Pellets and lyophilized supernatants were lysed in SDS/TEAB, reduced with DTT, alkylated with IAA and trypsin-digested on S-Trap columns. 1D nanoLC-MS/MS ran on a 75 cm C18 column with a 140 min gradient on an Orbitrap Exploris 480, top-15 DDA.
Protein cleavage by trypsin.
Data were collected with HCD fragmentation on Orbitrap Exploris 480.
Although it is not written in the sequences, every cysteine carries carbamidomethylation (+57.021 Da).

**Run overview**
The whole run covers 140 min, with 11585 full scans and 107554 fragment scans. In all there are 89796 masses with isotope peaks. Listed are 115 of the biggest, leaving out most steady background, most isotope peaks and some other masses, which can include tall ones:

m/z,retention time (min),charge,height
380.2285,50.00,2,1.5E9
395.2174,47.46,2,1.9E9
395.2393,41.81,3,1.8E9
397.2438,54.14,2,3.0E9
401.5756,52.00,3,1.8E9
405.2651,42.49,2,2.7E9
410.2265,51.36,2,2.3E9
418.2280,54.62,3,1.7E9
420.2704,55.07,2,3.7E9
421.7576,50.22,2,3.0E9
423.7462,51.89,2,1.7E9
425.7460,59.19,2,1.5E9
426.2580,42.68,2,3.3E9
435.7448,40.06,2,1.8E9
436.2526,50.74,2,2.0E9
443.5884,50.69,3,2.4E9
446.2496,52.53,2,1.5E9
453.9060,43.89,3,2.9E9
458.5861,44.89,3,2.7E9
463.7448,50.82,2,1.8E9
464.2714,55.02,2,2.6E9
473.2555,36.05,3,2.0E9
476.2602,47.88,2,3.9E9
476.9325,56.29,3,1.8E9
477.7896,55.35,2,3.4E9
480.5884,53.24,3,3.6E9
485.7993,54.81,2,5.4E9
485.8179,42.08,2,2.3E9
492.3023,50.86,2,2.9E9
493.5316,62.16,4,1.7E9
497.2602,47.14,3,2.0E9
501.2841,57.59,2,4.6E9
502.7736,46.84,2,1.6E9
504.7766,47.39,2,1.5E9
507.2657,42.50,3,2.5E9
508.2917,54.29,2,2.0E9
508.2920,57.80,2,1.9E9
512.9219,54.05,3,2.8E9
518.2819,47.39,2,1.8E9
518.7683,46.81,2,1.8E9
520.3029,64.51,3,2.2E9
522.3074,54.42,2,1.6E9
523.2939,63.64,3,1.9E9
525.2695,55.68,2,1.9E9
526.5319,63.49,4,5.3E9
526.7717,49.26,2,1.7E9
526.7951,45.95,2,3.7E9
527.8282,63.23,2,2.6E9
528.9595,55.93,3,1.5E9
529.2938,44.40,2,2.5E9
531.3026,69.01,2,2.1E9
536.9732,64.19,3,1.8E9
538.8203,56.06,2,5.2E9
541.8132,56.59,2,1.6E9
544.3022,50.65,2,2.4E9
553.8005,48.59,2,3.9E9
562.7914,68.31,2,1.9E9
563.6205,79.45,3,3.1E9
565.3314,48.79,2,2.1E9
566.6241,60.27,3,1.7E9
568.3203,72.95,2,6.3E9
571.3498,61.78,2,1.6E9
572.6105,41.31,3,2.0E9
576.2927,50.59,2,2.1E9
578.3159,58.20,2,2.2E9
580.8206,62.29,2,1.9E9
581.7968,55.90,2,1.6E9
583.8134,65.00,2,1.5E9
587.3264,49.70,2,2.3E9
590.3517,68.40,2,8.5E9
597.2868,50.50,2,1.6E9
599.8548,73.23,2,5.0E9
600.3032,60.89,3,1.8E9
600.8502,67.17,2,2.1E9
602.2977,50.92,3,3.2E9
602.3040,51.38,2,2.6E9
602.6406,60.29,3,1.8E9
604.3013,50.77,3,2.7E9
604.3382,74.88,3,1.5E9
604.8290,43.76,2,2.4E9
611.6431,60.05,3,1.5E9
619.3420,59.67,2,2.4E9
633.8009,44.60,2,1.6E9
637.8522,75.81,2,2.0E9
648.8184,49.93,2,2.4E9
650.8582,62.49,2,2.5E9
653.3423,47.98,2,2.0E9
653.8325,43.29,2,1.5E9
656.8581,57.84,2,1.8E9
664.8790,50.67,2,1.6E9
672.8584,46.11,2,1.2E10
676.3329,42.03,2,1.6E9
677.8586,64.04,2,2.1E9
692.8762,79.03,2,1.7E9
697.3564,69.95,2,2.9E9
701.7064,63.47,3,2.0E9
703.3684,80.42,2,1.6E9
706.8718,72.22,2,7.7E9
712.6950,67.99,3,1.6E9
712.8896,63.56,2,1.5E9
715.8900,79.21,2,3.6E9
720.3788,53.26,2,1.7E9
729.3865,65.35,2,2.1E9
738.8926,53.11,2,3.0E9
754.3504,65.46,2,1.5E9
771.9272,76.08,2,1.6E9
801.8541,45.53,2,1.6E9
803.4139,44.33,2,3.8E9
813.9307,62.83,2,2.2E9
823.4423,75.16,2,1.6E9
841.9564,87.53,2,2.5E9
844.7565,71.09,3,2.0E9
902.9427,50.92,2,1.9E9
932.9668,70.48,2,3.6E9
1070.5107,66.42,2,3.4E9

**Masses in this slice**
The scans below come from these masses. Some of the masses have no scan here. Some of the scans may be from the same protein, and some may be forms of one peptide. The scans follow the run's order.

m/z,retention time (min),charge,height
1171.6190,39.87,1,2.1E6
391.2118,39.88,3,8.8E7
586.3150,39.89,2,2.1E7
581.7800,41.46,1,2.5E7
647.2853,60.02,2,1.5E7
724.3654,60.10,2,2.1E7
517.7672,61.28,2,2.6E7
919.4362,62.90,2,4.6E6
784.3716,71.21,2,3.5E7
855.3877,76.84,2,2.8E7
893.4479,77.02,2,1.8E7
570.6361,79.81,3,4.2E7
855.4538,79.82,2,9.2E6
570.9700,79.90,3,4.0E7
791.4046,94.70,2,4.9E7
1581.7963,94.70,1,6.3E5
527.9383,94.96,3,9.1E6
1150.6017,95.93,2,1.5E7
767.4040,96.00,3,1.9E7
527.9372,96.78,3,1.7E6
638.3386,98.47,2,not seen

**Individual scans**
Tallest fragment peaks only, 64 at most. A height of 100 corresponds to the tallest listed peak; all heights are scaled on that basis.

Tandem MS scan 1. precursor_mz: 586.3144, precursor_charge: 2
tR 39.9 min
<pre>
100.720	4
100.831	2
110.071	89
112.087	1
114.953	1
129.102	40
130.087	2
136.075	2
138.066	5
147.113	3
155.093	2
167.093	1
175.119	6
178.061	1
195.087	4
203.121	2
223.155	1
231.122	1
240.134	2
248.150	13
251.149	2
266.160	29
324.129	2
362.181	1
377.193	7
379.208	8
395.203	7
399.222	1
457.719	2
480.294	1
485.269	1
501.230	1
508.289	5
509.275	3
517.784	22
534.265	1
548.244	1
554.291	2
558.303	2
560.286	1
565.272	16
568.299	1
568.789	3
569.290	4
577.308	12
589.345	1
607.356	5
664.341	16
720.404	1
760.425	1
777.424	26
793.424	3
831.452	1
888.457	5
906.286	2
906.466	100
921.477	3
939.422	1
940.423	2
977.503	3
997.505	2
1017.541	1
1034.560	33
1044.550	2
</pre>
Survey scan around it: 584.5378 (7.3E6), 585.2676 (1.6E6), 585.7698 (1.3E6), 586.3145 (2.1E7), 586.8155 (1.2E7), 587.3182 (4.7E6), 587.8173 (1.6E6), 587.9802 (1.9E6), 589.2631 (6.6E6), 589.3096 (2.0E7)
Interpreted peaks: 110.071 immonium H, 112.087 immonium R-NH3, 175.119 y1, 248.150 b2-H2O, 266.160 b2, 362.181 y3-NH3, 377.193 b3-H2O, 379.208 y3, 395.203 b3, 399.222 int ELVG, 480.294 a4, 508.289 b4, 509.275 y9-NH3++, 517.784 y9++, 548.244 y5-NH3, 565.272 y5, 577.308 precursor-H2O++, 589.345 b5-H2O, 607.356 b5, 664.341 y6, 777.424 y7, 793.424 b7, 888.457 y8-H2O, 906.466 y8, 997.505 b9, 1017.541 y9-NH3, 1034.560 y9
Matches:
#1 HKELVGEGFR - 99%
Protein: RagB/SusD family nutrient uptake outer membrane protein (DWX27_11275, A0A415A730, Bacteroides intestinalis)

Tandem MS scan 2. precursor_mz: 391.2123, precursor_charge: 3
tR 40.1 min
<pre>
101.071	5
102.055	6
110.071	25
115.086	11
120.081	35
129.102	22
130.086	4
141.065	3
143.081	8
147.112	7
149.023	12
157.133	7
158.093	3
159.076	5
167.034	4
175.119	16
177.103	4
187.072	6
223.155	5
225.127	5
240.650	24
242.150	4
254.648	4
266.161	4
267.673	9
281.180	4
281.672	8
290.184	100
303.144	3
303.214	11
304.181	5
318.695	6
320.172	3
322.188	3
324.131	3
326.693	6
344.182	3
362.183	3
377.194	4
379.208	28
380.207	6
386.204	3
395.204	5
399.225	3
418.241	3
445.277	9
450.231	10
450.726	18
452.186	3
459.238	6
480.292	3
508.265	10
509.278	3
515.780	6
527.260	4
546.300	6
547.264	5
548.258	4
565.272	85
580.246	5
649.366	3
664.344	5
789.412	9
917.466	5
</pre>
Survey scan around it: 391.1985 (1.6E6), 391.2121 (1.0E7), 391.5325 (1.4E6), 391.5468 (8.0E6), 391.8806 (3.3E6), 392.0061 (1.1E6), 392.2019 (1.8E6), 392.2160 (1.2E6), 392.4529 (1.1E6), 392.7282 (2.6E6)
The same neutral mass as scan 1, at another charge and at about the same time. The peaks in common include that scan's b2, b3, y1, y3, y5 and y6.
Interpreted peaks: 102.055 immonium E, 110.071 immonium H, 120.081 immonium F, 158.093 y1-NH3, 175.119 y1, 254.648 b4++, 266.161 b2, 304.181 b5++, 322.188 y2, 362.183 y3-NH3, 377.194 b3-H2O, 379.208 y3, 380.207 y7-H2O++, 395.204 b3, 399.225 int ELVG, 509.278 y9-NH3++, 547.264 y5-H2O, 565.272 y5, 664.344 y6
Matches:
#1 HKELVGEGFR - 99%
Protein: RagB/SusD family nutrient uptake outer membrane protein (DWX27_11275, A0A415A730, Bacteroides intestinalis)
Another precursor seems to contribute: GHEQAGFGGALK (3+), giving 147.112 y1, 324.131 b3, 445.277 y5, 452.186 b4, 580.246 b6, 649.366 y7

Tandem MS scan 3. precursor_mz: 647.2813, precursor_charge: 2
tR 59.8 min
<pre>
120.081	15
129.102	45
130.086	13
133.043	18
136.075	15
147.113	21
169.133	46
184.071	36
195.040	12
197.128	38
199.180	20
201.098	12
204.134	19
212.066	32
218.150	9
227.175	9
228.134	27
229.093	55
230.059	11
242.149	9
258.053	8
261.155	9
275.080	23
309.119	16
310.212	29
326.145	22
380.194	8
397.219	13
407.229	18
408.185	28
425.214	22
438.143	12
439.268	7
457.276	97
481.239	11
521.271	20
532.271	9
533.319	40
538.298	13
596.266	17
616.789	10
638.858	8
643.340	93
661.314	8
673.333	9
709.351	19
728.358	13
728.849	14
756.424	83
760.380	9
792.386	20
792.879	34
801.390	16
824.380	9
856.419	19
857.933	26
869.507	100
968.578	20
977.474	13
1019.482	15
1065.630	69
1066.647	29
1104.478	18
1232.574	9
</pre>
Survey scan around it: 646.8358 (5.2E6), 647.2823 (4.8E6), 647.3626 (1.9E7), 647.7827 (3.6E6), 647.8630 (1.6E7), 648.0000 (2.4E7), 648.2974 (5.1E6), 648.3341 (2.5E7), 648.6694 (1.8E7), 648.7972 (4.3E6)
Interpreted peaks: 120.081 immonium F, 129.102 y1-H2O, 130.086 y1-NH3, 133.043 a1, 136.075 immonium Y, 147.113 y1, 258.053 b2-NH3, 261.155 y2, 275.080 b2, 438.143 b3, 481.239 y4, 596.266 y5, 709.351 y6, 856.419 y7, 1019.482 y8
Matches:
#1 CNYFIDGYNK - 90%
Protein: RagB/SusD family nutrient uptake outer membrane protein (DWX27_11275, A0A415A730, Bacteroides intestinalis)
Another precursor seems to contribute: NNPVLIGEPGVGK (2+), giving 204.134 y2, 229.093 b2, 326.145 b3, 425.214 b4, 457.276 y5, 538.298 b5, 643.340 y7, 756.424 y8, 869.507 y9, 968.578 y10, 1065.630 y11

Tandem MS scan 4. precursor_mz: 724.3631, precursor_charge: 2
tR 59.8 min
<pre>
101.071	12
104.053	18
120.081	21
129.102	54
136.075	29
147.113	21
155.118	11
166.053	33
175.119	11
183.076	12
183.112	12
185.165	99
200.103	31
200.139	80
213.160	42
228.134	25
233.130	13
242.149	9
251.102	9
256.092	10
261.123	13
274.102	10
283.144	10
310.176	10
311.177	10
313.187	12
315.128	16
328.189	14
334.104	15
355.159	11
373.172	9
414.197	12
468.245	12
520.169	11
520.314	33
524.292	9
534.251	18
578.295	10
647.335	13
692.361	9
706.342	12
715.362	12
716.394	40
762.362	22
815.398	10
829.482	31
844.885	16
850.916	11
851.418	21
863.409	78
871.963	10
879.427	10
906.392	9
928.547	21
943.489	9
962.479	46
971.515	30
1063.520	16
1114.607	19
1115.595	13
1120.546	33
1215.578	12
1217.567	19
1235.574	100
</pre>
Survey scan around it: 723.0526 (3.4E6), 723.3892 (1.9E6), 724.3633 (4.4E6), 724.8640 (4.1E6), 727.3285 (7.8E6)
Interpreted peaks: 129.102 y1-H2O, 147.113 y1, 185.165 a2, 213.160 b2, 256.092 int DGT-H2O, 274.102 int DGT, 310.176 b3-H2O, 328.189 b3, 373.172 y7-NH3++, 468.245 b5-H2O, 534.251 y5, 647.335 y6, 715.362 precursor-H2O++, 762.362 y7, 863.409 y8, 962.479 y9, 1063.520 y10, 1120.546 y11, 1217.567 y12-H2O, 1235.574 y12
Matches:
#1 VLDGTVTDLSDANK - 99%
Protein: RagB/SusD family nutrient uptake outer membrane protein (DWX27_11275, A0A415A730, Bacteroides intestinalis)

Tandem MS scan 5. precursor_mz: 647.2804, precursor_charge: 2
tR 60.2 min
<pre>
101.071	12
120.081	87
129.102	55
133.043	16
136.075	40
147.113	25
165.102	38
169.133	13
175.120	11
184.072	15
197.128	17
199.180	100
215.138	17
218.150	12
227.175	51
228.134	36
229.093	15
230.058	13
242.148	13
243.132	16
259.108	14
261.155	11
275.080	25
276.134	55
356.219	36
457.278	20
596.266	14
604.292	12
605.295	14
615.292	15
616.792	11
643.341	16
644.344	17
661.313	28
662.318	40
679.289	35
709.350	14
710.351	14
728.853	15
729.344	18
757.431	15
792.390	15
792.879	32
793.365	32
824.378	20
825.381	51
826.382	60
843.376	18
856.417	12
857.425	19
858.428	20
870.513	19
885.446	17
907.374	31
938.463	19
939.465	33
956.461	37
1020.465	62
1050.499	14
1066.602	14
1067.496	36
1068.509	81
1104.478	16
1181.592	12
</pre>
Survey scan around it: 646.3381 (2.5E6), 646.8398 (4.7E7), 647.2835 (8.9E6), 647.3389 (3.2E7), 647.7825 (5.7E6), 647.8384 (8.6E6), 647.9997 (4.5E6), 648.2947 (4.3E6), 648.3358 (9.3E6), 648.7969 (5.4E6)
Same precursor as scan 3 and at about the same time. The peaks in common include scan 3's b2, y1, y2, y5, y6 and y7.
Interpreted peaks: 120.081 immonium F, 129.102 y1-H2O, 133.043 a1, 136.075 immonium Y, 147.113 y1, 261.155 y2, 275.080 b2, 596.266 y5, 709.350 y6, 856.417 y7
Matches:
#1 CNYFIDGYNK - 90%
Protein: RagB/SusD family nutrient uptake outer membrane protein (DWX27_11275, A0A415A730, Bacteroides intestinalis)
Another precursor seems to contribute: IIEIYGPESSGK (2+), giving 227.175 b2, 356.219 b3, 604.292 y6, 661.313 y7, 824.378 y8

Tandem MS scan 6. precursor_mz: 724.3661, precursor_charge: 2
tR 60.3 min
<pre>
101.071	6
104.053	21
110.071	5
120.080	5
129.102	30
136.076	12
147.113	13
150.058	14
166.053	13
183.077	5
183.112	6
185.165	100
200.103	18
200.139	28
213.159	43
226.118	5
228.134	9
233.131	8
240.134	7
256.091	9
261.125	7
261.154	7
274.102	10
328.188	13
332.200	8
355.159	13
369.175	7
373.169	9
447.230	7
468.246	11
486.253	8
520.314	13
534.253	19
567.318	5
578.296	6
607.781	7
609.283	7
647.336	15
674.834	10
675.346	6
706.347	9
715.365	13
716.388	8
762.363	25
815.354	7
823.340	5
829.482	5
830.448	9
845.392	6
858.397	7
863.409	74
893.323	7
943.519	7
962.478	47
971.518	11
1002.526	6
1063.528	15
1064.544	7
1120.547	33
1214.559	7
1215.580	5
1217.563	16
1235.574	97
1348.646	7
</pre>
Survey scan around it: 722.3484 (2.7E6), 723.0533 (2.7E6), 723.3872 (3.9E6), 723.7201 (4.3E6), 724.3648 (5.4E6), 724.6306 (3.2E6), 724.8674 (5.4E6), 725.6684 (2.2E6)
Same precursor as scan 4 and at about the same time. The peaks in common include scan 4's y5, y6, y7, y8, y9, y10, y11 and y12.
Interpreted peaks: 129.102 y1-H2O, 147.113 y1, 185.165 a2, 213.159 b2, 256.091 int DGT-H2O, 261.154 y2, 274.102 int DGT, 328.188 b3, 373.169 y7-NH3++, 468.246 b5-H2O, 486.253 b5, 534.253 y5, 567.318 b6-H2O, 609.283 y12-H2O++, 647.336 y6, 674.834 y13++, 715.365 precursor-H2O++, 762.363 y7, 845.392 y8-H2O, 863.409 y8, 962.478 y9, 1063.528 y10, 1120.547 y11, 1217.563 y12-H2O, 1235.574 y12, 1348.646 y13
Matches:
#1 VLDGTVTDLSDANK - 99%
Protein: RagB/SusD family nutrient uptake outer membrane protein (DWX27_11275, A0A415A730, Bacteroides intestinalis)

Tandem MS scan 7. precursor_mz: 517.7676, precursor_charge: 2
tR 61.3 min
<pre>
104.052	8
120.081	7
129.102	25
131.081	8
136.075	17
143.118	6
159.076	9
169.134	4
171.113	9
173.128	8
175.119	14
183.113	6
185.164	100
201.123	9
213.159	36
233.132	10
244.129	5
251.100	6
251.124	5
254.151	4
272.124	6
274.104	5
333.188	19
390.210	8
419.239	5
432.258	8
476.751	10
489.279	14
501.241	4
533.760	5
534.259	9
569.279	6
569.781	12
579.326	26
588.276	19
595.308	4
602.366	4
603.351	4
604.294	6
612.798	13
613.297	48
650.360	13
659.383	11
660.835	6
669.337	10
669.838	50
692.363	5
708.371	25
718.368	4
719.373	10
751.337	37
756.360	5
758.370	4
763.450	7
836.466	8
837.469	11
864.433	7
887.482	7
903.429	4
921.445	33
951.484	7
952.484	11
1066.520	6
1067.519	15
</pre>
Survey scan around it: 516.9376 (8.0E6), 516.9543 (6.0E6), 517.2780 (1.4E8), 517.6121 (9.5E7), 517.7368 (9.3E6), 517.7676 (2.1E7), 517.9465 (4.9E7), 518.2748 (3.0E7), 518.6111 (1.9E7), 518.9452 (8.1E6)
Interpreted peaks: 136.075 immonium Y, 143.118 a2, 171.113 b2, 175.119 y1, 501.241 y3, 588.276 y4, 751.337 y5, 903.429 y7-H2O, 921.445 y7
Matches:
#1 IGIYSYYR - 99%
Protein: RagB/SusD family nutrient uptake outer membrane protein (DWX27_11275, A0A415A730, Bacteroides intestinalis)
Another precursor seems to contribute: LVLSADDKEFVGTR (3+), giving 213.159 b2, 333.188 y3, 432.258 y4, 579.326 y5, 708.371 y6, 836.466 y7, 951.484 y8, 1066.520 y9

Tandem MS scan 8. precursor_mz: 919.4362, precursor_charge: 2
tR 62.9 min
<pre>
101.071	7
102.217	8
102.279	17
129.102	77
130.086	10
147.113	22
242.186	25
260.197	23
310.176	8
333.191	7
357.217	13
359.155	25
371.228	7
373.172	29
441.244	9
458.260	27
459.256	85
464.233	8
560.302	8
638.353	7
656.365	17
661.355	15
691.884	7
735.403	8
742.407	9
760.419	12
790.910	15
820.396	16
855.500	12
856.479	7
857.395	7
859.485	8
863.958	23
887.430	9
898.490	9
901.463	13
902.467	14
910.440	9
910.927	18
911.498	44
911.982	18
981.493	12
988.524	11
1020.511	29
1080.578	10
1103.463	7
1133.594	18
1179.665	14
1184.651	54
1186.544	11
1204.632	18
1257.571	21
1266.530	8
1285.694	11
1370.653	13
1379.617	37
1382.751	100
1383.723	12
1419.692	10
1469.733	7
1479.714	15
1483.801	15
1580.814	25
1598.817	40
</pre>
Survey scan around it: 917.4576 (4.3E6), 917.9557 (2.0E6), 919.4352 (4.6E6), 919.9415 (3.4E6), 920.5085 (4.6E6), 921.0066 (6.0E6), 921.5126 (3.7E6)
Interpreted peaks: 101.071 immonium Q, 129.102 y1-H2O, 130.086 y1-NH3, 147.113 y1, 359.155 b3, 441.244 y4-H2O, 459.256 y4, 735.403 y6, 857.395 b8, 910.927 precursor-NH3++, 1103.463 b10, 1266.530 b11, 1379.617 b12, 1479.714 y13
Matches:
#1 KDDPSSQVMDYIPSQK - 90%
Protein: RagB/SusD family nutrient uptake outer membrane protein (DWX27_11275, A0A415A730, Bacteroides intestinalis)

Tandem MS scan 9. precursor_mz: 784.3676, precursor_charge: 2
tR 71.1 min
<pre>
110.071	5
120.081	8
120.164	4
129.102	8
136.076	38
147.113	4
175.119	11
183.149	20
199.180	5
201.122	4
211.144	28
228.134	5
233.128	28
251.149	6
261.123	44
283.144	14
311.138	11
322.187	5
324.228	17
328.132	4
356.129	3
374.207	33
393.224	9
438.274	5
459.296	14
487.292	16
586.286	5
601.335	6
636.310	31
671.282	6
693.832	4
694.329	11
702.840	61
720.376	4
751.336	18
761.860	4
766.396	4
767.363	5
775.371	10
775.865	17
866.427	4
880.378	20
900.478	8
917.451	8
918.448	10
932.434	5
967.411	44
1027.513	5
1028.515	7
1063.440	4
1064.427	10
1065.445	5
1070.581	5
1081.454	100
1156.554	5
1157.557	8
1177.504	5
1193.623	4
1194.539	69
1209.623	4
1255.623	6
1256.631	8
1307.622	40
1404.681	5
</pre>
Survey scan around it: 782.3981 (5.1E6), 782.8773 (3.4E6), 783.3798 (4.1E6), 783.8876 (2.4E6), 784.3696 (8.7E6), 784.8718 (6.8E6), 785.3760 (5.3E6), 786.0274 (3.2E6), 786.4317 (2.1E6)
Interpreted peaks: 120.081 immonium F, 136.076 immonium Y, 175.119 y1, 183.149 int PL-CO, 211.144 int PL, 228.134 int LN, 233.128 a2, 261.123 b2, 322.187 y2, 324.228 int PLL, 374.207 b3, 393.224 y3, 438.274 int PLLN, 459.296 a4, 487.292 b4, 601.335 b5, 636.310 y6, 693.832 y13-H2O++, 694.329 y13-NH3++, 702.840 y13++, 751.336 y7, 775.371 precursor-H2O++, 775.865 precursor-NH3++, 880.378 y8, 932.434 b8, 967.411 y9, 1063.440 y10-H2O, 1064.427 y10-NH3, 1081.454 y10, 1177.504 y11-NH3, 1194.539 y11, 1307.622 y12, 1404.681 y13
Matches:
#1 YPLLNSEDGGEAFR - 90%
Protein: RagB/SusD family nutrient uptake outer membrane protein (DWX27_11275, A0A415A730, Bacteroides intestinalis)

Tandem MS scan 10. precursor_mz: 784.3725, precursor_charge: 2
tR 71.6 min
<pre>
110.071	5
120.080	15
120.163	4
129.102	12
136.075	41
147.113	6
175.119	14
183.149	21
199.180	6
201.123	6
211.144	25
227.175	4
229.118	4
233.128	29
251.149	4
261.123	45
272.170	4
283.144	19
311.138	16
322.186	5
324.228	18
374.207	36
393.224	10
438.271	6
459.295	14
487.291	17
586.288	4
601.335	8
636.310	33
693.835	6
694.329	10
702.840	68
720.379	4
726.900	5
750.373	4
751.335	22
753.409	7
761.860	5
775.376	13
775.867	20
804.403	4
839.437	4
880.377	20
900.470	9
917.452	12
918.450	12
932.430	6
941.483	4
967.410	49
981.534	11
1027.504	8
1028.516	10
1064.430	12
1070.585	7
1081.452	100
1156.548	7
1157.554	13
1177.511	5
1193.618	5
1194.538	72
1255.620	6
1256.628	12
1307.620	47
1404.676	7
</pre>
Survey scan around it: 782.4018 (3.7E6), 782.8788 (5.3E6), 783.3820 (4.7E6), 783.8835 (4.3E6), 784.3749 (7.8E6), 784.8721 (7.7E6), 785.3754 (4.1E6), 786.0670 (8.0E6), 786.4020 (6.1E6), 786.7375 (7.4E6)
Same precursor as scan 9 and at about the same time. Shared peaks include scan 9's y7, y8, y9, y10, y11, y12, y13 and y13++.
Interpreted peaks: 120.080 immonium F, 136.075 immonium Y, 175.119 y1, 183.149 int PL-CO, 199.180 int LL-CO, 211.144 int PL, 227.175 int LL, 233.128 a2, 261.123 b2, 322.186 y2, 324.228 int PLL, 374.207 b3, 393.224 y3, 438.271 int PLLN, 459.295 a4, 487.291 b4, 601.335 b5, 636.310 y6, 693.835 y13-H2O++, 694.329 y13-NH3++, 702.840 y13++, 751.335 y7, 880.377 y8, 932.430 b8, 967.410 y9, 1064.430 y10-NH3, 1081.452 y10, 1177.511 y11-NH3, 1194.538 y11, 1307.620 y12, 1404.676 y13
Matches:
#1 YPLLNSEDGGEAFR - 99%
Protein: RagB/SusD family nutrient uptake outer membrane protein (DWX27_11275, A0A415A730, Bacteroides intestinalis)

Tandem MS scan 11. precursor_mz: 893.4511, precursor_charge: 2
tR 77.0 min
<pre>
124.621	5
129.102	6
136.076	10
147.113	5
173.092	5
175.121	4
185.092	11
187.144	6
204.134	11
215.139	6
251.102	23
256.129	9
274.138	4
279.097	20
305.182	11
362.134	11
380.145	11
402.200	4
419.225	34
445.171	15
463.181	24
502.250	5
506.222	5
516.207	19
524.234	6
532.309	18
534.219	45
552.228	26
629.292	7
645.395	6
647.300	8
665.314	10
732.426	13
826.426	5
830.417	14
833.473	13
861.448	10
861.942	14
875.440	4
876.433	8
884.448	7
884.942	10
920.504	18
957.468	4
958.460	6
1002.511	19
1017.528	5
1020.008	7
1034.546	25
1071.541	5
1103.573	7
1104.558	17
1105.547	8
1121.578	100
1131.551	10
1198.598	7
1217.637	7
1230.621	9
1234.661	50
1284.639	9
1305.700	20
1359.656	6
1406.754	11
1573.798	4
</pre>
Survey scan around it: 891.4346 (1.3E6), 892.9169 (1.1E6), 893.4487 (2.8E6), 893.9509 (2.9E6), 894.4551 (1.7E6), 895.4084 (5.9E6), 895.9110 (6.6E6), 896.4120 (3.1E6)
Interpreted peaks: 129.102 y1-H2O, 136.076 immonium Y, 147.113 y1, 173.092 int TA, 204.134 y2, 251.102 a2, 256.129 int TTA-H2O, 274.138 int TTA, 279.097 b2, 305.182 y3, 362.134 b3-H2O, 380.145 b3, 402.200 y4-NH3, 419.225 y4, 463.181 b4-H2O, 524.234 a5, 532.309 y5, 534.219 b5-H2O, 552.228 b5, 645.395 y6, 647.300 b6-H2O, 665.314 b6, 732.426 y7, 833.473 y8, 884.448 precursor-H2O++, 884.942 precursor-H2O++ 13C, 920.504 y9, 1017.528 y10-NH3, 1034.546 y10, 1103.573 y11-H2O, 1104.558 y11-NH3, 1121.578 y11, 1217.637 y12-NH3, 1234.661 y12, 1305.700 y13, 1406.754 y14
Matches:
#1 DYTTAISNSTSLINTGK - 99%
Protein: RagB/SusD family nutrient uptake outer membrane protein (DWX27_11275, A0A415A730, Bacteroides intestinalis)

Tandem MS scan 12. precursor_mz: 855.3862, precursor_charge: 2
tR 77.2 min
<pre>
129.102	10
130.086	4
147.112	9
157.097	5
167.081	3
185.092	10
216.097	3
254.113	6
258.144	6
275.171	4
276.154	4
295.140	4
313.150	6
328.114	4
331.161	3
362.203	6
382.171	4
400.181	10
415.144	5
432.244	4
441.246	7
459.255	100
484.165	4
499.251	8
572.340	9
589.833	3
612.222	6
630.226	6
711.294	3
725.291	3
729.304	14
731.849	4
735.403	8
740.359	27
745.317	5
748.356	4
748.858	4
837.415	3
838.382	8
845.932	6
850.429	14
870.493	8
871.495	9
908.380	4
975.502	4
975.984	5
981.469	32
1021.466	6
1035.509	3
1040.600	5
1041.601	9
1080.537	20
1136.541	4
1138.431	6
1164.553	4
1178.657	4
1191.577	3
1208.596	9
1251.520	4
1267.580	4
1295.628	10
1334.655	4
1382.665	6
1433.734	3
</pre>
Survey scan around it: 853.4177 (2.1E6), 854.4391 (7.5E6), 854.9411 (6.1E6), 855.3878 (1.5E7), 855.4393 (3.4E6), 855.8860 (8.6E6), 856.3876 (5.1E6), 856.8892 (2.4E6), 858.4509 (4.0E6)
Against scan 8, this peptide measures about 128.10 Da lighter. Shared peaks include that scan's y1, y4 and y6. Shifted by that mass: scan 8's b8 to 729.304 (b7 here), b11 to 1138.431 (b10 here), b12 to 1251.520 (b11 here).
Interpreted peaks: 129.102 y1-H2O, 130.086 y1-NH3, 147.112 y1, 157.097 int PS-CO, 167.081 int PS-H2O, 185.092 int PS, 216.097 int SQ, 258.144 y2-NH3, 275.171 y2, 295.140 int PSQ-H2O, 313.150 int PSQ, 328.114 b3, 362.203 y3, 400.181 int PSSQ, 415.144 b4, 441.246 y4-H2O, 459.255 y4, 484.165 b5-H2O, 499.251 int PSSQV, 572.340 y5, 612.222 b6-H2O, 711.294 b7-H2O, 729.304 b7, 731.849 y13-NH3++, 735.403 y6, 740.359 y13++, 850.429 y7, 981.469 y8, 1080.537 y9, 1138.431 b10, 1191.577 y10-NH3, 1208.596 y10, 1251.520 b11, 1295.628 y11, 1382.665 y12
Matches:
#1 DDPSSQVMDYIPSQK - 99%
Protein: RagB/SusD family nutrient uptake outer membrane protein (DWX27_11275, A0A415A730, Bacteroides intestinalis)
Another precursor seems to contribute: AGWDTHGLPVELGVEK (2+), giving 276.154 y2, 432.244 y4, 838.382 b8, 870.493 y8, 1040.600 y10

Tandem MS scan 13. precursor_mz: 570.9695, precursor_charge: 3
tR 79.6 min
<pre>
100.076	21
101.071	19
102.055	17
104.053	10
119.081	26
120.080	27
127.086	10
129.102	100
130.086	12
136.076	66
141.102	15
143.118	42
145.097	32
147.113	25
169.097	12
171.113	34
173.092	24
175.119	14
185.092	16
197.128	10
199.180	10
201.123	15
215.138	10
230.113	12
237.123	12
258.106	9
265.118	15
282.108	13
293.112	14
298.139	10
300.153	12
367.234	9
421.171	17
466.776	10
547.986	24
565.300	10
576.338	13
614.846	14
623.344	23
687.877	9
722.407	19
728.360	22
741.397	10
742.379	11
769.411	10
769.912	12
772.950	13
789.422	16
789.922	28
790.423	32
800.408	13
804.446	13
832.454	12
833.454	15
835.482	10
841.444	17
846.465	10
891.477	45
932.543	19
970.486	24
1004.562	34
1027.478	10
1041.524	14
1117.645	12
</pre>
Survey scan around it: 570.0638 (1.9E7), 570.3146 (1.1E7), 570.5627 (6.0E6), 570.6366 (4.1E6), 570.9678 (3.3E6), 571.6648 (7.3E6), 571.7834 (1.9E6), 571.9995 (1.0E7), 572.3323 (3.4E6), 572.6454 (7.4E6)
Interpreted peaks: 101.071 immonium Q, 102.055 immonium E, 129.102 y1-H2O, 130.086 y1-NH3, 136.076 immonium Y, 145.097 a2, 147.113 y1, 173.092 b2, 421.171 int YEQ, 576.338 y5, 614.846 y11-NH3++, 687.877 y12++, 769.411 y13++, 769.912 y13++ 13C, 804.446 y7, 891.477 y8, 1004.562 y9, 1117.645 y10
Matches:
#1 ATYEQILSDLTEAKK at M+1 - 99%
Protein: RagB/SusD family nutrient uptake outer membrane protein (DWX27_11275, A0A415A730, Bacteroides intestinalis)

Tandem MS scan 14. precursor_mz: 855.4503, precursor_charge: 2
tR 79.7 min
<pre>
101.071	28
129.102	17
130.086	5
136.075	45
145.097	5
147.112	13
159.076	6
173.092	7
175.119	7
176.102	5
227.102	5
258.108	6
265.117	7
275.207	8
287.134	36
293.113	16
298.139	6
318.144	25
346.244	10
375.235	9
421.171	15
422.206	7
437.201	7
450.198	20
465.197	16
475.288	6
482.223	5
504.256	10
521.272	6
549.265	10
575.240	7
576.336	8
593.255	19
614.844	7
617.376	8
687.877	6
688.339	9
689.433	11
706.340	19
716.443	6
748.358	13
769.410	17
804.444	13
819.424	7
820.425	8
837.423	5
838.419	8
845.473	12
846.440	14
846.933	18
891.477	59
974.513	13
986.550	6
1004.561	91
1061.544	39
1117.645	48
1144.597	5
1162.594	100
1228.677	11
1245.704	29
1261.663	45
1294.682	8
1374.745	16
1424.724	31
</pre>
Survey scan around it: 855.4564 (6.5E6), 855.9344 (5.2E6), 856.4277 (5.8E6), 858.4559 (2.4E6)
Interpreted peaks: 101.071 immonium Q, 129.102 y1-H2O, 130.086 y1-NH3, 136.075 immonium Y, 145.097 a2, 147.112 y1, 173.092 b2, 258.108 int EQ, 265.117 int TY, 275.207 y2, 293.113 int YE, 318.144 b3-H2O, 346.244 y3, 421.171 int YEQ, 437.201 a4, 465.197 b4, 475.288 y4, 575.240 b5-H2O, 576.336 y5, 593.255 b5, 614.844 y11-NH3++, 687.877 y12++, 706.340 b6, 769.410 y13++, 804.444 y7, 819.424 b7, 846.440 precursor-H2O++, 846.933 precursor-NH3++, 891.477 y8, 986.550 y9-H2O, 1004.561 y9, 1117.645 y10, 1228.677 y11-NH3, 1245.704 y11, 1374.745 y12
Matches:
#1 ATYEQILSDLTEAKK - 99%
Protein: RagB/SusD family nutrient uptake outer membrane protein (DWX27_11275, A0A415A730, Bacteroides intestinalis)

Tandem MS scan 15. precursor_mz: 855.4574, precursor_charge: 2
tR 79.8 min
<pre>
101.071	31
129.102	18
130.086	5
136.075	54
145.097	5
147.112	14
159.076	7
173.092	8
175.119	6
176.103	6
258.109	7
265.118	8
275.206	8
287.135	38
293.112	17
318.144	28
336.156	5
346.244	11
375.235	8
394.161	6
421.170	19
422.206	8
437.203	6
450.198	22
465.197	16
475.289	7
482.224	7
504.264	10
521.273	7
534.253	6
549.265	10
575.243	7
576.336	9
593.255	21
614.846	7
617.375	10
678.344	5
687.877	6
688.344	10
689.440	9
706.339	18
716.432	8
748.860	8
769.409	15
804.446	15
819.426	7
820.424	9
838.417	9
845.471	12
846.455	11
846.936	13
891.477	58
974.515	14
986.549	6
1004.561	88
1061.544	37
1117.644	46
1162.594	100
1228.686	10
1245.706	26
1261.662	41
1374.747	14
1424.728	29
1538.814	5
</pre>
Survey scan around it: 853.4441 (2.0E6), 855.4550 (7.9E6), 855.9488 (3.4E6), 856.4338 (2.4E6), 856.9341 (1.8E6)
The same precursor as scan 14 and at about the same time. Shared peaks include that scan's y7, y8, y9, y10, y11, y12, y12++ and y13++.
Interpreted peaks: 101.071 immonium Q, 129.102 y1-H2O, 130.086 y1-NH3, 136.075 immonium Y, 145.097 a2, 147.112 y1, 173.092 b2, 258.109 int EQ, 265.118 int TY, 275.206 y2, 293.112 int YE, 318.144 b3-H2O, 336.156 b3, 346.244 y3, 394.161 int TYE, 421.170 int YEQ, 437.203 a4, 465.197 b4, 475.289 y4, 534.253 int YEQI, 575.243 b5-H2O, 576.336 y5, 593.255 b5, 614.846 y11-NH3++, 678.344 a6, 687.877 y12++, 706.339 b6, 769.409 y13++, 804.446 y7, 819.426 b7, 846.936 precursor-NH3++, 891.477 y8, 986.549 y9-H2O, 1004.561 y9, 1117.644 y10, 1228.686 y11-NH3, 1245.706 y11, 1374.747 y12
Matches:
#1 ATYEQILSDLTEAKK - 90%
Protein: RagB/SusD family nutrient uptake outer membrane protein (DWX27_11275, A0A415A730, Bacteroides intestinalis)

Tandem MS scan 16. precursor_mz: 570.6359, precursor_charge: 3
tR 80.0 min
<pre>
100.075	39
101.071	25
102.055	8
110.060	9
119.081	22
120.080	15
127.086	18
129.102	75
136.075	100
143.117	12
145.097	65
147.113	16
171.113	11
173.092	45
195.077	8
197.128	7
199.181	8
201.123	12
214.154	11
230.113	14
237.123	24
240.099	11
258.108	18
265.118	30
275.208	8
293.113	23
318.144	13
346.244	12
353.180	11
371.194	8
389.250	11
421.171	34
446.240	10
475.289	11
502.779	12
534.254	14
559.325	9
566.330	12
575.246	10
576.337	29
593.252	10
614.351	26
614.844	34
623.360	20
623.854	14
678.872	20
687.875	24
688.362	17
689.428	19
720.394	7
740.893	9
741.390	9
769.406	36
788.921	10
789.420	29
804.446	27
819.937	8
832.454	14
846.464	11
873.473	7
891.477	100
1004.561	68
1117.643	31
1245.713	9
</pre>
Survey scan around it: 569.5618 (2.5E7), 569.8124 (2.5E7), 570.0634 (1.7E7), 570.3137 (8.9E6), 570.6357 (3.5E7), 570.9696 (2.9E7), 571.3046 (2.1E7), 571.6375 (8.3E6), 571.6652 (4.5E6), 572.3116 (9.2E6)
Same neutral mass as scan 14, in a different charge state and at about the same time. Recurring here: that scan's y5, y7, y8, y9, y10, y11, y12++ and y13++.
Interpreted peaks: 101.071 immonium Q, 102.055 immonium E, 129.102 y1-H2O, 136.075 immonium Y, 145.097 a2, 147.113 y1, 173.092 b2, 201.123 int LS, 230.113 int EQ-CO, 237.123 int TY-CO, 240.099 int EQ-H2O, 258.108 int EQ, 265.118 int TY, 275.208 y2, 293.113 int YE, 318.144 b3-H2O, 346.244 y3, 353.180 int EQI-H2O, 371.194 int EQI, 421.171 int YEQ, 446.240 y8++, 475.289 y4, 502.779 y9++, 534.254 int YEQI, 559.325 y10++, 575.246 b5-H2O, 576.337 y5, 593.252 b5, 614.351 y11-H2O++, 614.844 y11-NH3++, 623.360 y11++, 678.872 y12-H2O++, 687.875 y12++, 689.428 y6, 769.406 y13++, 804.446 y7, 819.937 y14++, 873.473 y8-H2O, 891.477 y8, 1004.561 y9, 1117.643 y10, 1245.713 y11
Matches:
#1 ATYEQILSDLTEAKK - 99%
Protein: RagB/SusD family nutrient uptake outer membrane protein (DWX27_11275, A0A415A730, Bacteroides intestinalis)

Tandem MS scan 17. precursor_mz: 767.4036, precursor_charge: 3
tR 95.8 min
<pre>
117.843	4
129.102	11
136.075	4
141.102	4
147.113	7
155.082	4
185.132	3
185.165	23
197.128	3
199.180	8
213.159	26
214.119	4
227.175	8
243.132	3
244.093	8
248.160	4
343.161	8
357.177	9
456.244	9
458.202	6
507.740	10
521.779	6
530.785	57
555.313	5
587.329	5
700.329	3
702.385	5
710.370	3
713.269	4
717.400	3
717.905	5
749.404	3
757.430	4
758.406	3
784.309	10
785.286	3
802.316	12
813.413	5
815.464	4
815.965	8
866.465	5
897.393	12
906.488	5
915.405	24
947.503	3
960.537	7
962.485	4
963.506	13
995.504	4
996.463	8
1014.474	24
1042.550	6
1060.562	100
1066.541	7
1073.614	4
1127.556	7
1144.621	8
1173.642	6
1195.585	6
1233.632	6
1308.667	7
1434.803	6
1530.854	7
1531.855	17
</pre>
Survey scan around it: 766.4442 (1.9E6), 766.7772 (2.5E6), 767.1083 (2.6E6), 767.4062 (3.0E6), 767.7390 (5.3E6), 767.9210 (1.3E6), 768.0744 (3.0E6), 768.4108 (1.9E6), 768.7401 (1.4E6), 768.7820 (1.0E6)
Interpreted peaks: 129.102 y1-H2O, 147.113 y1, 155.082 int PG, 185.165 int LV-CO, 199.180 int LL-CO, 213.159 int LV, 227.175 int LL, 244.093 int QD, 248.160 y2, 521.779 y11-H2O++, 530.785 y11++, 587.329 y12++, 713.269 b7-H2O, 784.309 b8-H2O, 785.286 b8-NH3, 802.316 b8, 897.393 b9-H2O, 906.488 y9, 915.405 b9, 963.506 y10, 996.463 b10-H2O, 1014.474 b10, 1042.550 y11-H2O, 1060.562 y11, 1127.556 b11, 1173.642 y12
Matches:
#1 EDATQDAALVLLPGGTNTTALTK - 90%
Protein: RagB/SusD family nutrient uptake outer membrane protein (DWX27_11275, A0A415A730, Bacteroides intestinalis)

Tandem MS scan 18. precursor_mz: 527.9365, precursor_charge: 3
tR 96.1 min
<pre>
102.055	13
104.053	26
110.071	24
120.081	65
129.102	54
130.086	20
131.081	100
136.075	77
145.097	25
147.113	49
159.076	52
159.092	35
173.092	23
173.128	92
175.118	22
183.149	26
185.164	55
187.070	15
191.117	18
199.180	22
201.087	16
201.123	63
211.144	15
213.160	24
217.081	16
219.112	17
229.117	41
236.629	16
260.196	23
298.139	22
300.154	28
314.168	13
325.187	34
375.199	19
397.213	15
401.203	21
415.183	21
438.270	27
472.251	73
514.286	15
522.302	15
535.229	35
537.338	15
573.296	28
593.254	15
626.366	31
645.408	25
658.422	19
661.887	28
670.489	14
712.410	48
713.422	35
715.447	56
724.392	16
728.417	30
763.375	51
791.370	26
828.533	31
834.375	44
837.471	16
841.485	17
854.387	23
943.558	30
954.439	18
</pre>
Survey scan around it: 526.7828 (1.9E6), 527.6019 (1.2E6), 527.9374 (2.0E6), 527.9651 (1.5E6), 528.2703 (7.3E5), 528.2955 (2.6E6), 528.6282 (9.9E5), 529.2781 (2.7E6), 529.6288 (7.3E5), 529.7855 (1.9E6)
Interpreted peaks: 102.055 immonium E, 104.053 immonium M, 136.075 immonium Y, 173.128 a2, 175.118 y1, 201.123 b2, 236.629 y4++, 298.139 int PAE, 314.168 int IEA, 375.199 y3, 401.203 b4, 472.251 y4, 514.286 b5, 573.296 y5, 791.370 y7, 954.439 y8
Matches:
#1 SIEAIIYSMTPAER at M+1 - 90%
Protein: Signal recognition particle protein (ffh, A0A139KM24, Bacteroides intestinalis)

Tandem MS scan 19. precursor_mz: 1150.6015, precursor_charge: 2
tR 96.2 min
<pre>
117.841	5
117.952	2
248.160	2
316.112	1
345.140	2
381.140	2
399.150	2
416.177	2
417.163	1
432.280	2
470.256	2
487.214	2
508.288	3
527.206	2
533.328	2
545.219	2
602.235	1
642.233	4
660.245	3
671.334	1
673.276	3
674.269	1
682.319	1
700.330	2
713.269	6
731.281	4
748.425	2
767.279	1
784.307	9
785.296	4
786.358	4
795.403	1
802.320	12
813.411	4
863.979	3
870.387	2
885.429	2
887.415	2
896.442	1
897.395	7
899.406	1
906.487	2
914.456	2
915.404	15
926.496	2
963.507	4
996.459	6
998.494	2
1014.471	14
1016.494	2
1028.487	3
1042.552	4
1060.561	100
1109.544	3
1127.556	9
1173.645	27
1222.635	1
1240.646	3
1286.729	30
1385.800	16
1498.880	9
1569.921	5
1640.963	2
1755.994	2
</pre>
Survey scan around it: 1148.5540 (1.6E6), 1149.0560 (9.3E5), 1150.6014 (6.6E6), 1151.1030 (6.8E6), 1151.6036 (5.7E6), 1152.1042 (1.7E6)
Same neutral mass as scan 17, at another charge and at about the same time. The peaks in common include scan 17's b9, b10, b11, y2, y9, y10, y11 and y12.
Interpreted peaks: 248.160 y2, 316.112 b3, 345.140 int TQD, 399.150 b4-H2O, 416.177 int DATQ, 417.163 b4, 432.280 y4, 527.206 b5-H2O, 533.328 y5, 545.219 b5, 642.233 b6-H2O, 660.245 b6, 713.269 b7-H2O, 731.281 b7, 748.425 y7, 784.307 b8-H2O, 785.296 b8-NH3, 802.320 b8, 887.415 a9, 897.395 b9-H2O, 906.487 y9, 915.404 b9, 963.507 y10, 996.459 b10-H2O, 1014.471 b10, 1042.552 y11-H2O, 1060.561 y11, 1109.544 b11-H2O, 1127.556 b11, 1173.645 y12, 1222.635 b12-H2O, 1240.646 b12, 1286.729 y13, 1385.800 y14, 1498.880 y15, 1569.921 y16, 1640.963 y17, 1755.994 y18
Matches:
#1 EDATQDAALVLLPGGTNTTALTK - 99%
Protein: RagB/SusD family nutrient uptake outer membrane protein (DWX27_11275, A0A415A730, Bacteroides intestinalis)

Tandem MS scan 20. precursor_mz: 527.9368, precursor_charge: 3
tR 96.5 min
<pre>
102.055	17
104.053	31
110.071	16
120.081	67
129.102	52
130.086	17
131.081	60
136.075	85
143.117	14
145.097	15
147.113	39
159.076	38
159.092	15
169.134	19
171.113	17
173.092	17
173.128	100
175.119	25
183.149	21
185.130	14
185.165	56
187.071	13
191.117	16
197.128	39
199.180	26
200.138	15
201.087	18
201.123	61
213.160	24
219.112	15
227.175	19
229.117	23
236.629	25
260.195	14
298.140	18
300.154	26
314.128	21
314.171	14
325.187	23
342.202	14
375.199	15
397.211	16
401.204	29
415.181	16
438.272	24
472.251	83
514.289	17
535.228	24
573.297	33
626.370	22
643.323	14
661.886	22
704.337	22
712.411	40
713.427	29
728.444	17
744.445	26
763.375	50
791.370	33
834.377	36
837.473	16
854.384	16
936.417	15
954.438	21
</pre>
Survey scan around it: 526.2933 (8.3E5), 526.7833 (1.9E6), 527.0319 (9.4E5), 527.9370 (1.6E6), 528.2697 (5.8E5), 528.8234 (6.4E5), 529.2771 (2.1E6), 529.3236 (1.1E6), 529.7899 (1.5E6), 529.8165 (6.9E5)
Interpreted peaks: 102.055 immonium E, 104.053 immonium M, 136.075 immonium Y, 173.128 a2, 175.119 y1, 201.123 b2, 236.629 y4++, 298.140 int PAE, 314.171 int IEA, 375.199 y3, 401.204 b4, 472.251 y4, 514.289 b5, 573.297 y5, 704.337 y6, 791.370 y7, 936.417 y8-H2O, 954.438 y8
Matches:
#1 SIEAIIYSMTPAER at M+1 - 90%
Protein: Signal recognition particle protein (ffh, A0A139KM24, Bacteroides intestinalis)

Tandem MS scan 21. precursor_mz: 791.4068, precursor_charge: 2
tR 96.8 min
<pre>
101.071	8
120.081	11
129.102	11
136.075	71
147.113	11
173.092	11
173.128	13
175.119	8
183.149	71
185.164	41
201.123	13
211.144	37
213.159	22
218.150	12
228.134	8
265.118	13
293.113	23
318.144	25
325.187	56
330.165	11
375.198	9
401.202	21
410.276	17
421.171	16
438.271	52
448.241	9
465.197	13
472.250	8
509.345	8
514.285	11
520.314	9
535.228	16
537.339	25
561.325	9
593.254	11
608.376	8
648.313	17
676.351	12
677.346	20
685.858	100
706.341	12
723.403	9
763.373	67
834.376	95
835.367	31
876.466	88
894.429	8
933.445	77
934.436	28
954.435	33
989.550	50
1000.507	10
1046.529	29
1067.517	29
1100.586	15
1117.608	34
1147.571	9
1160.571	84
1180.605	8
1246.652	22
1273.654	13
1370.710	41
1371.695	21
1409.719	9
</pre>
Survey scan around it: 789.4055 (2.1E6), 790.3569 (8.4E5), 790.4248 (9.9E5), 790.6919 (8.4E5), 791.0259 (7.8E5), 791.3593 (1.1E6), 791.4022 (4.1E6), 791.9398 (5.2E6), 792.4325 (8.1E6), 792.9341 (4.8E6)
Relative to scan 16, this peptide measures about 128.09 Da lighter. Recurring here: that scan's b2, b5 and y1. Moved by the same mass: that scan's y5 to 448.241 (y4 here), y7 to 676.351 (y6 here), y9 to 876.466 (y8 here), y10 to 989.550 (y9 here), y11 to 1117.608 (y10 here).
Interpreted peaks: 101.071 immonium Q, 129.102 y1-H2O, 136.075 immonium Y, 147.113 y1, 173.092 b2, 201.123 y2-NH3, 218.150 y2, 318.144 b3-H2O, 330.165 y3-NH3, 421.171 int YEQ, 448.241 y4, 465.197 b4, 561.325 y5, 593.254 b5, 676.351 y6, 706.341 b6, 876.466 y8, 989.550 y9, 1100.586 y10-NH3, 1117.608 y10, 1246.652 y11, 1409.719 y12
Matches:
#1 ATYEQILSDLTEAK - 99%
Protein: RagB/SusD family nutrient uptake outer membrane protein (DWX27_11275, A0A415A730, Bacteroides intestinalis)
Another precursor seems to contribute: LVPINLVADICGNGK (2+), giving 213.159 b2, 375.198 y4, 535.228 y5, 537.339 b5, 648.313 y6, 834.376 y8, 933.445 y9, 1046.529 y10, 1160.571 y11, 1273.654 y12, 1370.710 y13

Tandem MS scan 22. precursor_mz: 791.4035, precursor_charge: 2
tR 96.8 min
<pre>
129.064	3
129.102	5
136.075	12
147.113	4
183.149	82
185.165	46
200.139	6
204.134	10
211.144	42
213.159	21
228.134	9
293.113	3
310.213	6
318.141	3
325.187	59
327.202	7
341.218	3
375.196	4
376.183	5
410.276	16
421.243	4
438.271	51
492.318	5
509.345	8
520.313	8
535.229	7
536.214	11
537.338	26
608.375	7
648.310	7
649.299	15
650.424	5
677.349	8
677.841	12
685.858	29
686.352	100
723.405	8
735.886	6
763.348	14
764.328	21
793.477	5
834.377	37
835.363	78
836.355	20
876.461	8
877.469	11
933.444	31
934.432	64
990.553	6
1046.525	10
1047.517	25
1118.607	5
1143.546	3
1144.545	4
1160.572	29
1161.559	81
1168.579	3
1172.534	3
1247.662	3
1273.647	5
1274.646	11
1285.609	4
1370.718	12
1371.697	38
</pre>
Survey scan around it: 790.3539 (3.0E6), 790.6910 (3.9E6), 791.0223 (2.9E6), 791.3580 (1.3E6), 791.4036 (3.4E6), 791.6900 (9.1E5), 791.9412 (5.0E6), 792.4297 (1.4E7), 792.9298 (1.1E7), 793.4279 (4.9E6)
Interpreted peaks: 129.102 y1-H2O, 136.075 immonium Y, 147.113 y1, 200.139 y2-H2O, 318.141 b3-H2O, 876.461 y8
Matches:
#1 ATYEQILSDLTEAK - 60%
Protein: RagB/SusD family nutrient uptake outer membrane protein (DWX27_11275, A0A415A730, Bacteroides intestinalis), if the peptide is right
Another precursor seems to contribute: LVPINLVADICGNGK (2+), giving 204.134 y2, 213.159 b2, 310.213 b3, 375.196 y4, 535.229 y5, 537.338 b5, 648.310 y6, 650.424 b6, 834.377 y8, 933.444 y9, 1046.525 y10, 1160.572 y11, 1370.718 y13

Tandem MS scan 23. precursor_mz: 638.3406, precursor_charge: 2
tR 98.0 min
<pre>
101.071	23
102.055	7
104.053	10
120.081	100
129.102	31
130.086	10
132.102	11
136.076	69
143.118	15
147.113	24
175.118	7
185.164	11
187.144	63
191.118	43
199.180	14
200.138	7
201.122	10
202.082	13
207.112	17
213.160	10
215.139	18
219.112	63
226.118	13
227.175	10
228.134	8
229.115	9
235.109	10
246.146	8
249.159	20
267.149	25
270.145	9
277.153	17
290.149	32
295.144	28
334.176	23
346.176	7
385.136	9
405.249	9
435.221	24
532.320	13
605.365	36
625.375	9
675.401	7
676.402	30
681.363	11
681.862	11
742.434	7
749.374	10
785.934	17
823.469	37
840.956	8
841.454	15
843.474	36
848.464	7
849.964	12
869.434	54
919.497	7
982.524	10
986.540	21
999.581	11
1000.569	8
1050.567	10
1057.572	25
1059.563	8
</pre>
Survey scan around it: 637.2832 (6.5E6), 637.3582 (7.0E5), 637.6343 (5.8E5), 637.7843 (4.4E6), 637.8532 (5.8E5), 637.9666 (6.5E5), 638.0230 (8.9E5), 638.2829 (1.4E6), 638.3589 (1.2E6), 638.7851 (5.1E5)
Interpreted peaks: 120.081 immonium F, 129.102 y1-H2O, 130.086 y1-NH3, 136.076 immonium Y, 147.113 y1, 191.118 a2, 219.112 b2, 290.149 b3, 346.176 int PFT, 605.365 y5, 676.402 y6, 823.469 y7, 986.540 y8, 1057.572 y9
Matches:
#1 FAAYFAPFTLK - 99%
Protein: RagB/SusD family nutrient uptake outer membrane protein (DWX27_11275, A0A415A730, Bacteroides intestinalis)

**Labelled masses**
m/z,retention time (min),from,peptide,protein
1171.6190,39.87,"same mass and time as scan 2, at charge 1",HKELVGEGFR,RagB/SusD family nutrient uptake outer membrane protein (A0A415A730)
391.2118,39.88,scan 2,HKELVGEGFR,RagB/SusD family nutrient uptake outer membrane protein (A0A415A730)
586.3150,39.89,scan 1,HKELVGEGFR,RagB/SusD family nutrient uptake outer membrane protein (A0A415A730)
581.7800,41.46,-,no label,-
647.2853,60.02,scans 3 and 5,CNYFIDGYNK,RagB/SusD family nutrient uptake outer membrane protein (A0A415A730)
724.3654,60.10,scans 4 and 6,VLDGTVTDLSDANK,RagB/SusD family nutrient uptake outer membrane protein (A0A415A730)
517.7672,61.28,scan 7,IGIYSYYR,RagB/SusD family nutrient uptake outer membrane protein (A0A415A730)
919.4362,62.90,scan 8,KDDPSSQVMDYIPSQK,RagB/SusD family nutrient uptake outer membrane protein (A0A415A730)
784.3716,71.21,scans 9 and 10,YPLLNSEDGGEAFR,RagB/SusD family nutrient uptake outer membrane protein (A0A415A730)
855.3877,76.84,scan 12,DDPSSQVMDYIPSQK,RagB/SusD family nutrient uptake outer membrane protein (A0A415A730)
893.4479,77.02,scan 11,DYTTAISNSTSLINTGK,RagB/SusD family nutrient uptake outer membrane protein (A0A415A730)
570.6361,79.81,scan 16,ATYEQILSDLTEAKK,RagB/SusD family nutrient uptake outer membrane protein (A0A415A730)
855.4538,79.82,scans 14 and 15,ATYEQILSDLTEAKK,RagB/SusD family nutrient uptake outer membrane protein (A0A415A730)
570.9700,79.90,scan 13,ATYEQILSDLTEAKK at M+1,RagB/SusD family nutrient uptake outer membrane protein (A0A415A730)
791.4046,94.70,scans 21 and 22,ATYEQILSDLTEAK,RagB/SusD family nutrient uptake outer membrane protein (A0A415A730)
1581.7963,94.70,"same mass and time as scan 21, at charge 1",ATYEQILSDLTEAK,RagB/SusD family nutrient uptake outer membrane protein (A0A415A730)
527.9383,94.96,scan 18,SIEAIIYSMTPAER at M+1,ffh
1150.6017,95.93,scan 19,EDATQDAALVLLPGGTNTTALTK,RagB/SusD family nutrient uptake outer membrane protein (A0A415A730)
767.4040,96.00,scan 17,EDATQDAALVLLPGGTNTTALTK,RagB/SusD family nutrient uptake outer membrane protein (A0A415A730)
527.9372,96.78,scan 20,SIEAIIYSMTPAER at M+1,ffh
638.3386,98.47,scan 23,FAAYFAPFTLK,RagB/SusD family nutrient uptake outer membrane protein (A0A415A730)

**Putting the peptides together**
- Scans 1, 2, 3, 4, 5, 6, 7, 8, 9, 10, 11, 12, 13, 14, 15, 16, 17, 19, 21 and 23: 12 peptides of RagB/SusD family nutrient uptake outer membrane protein (DWX27_11275, A0A415A730, Bacteroides intestinalis). These scans cover residues 49-56, 113-136, 199-213, 249-279, 315-330, 343-353, 448-457 and 471-493 of its 523 residues. Scan 22 may belong here too.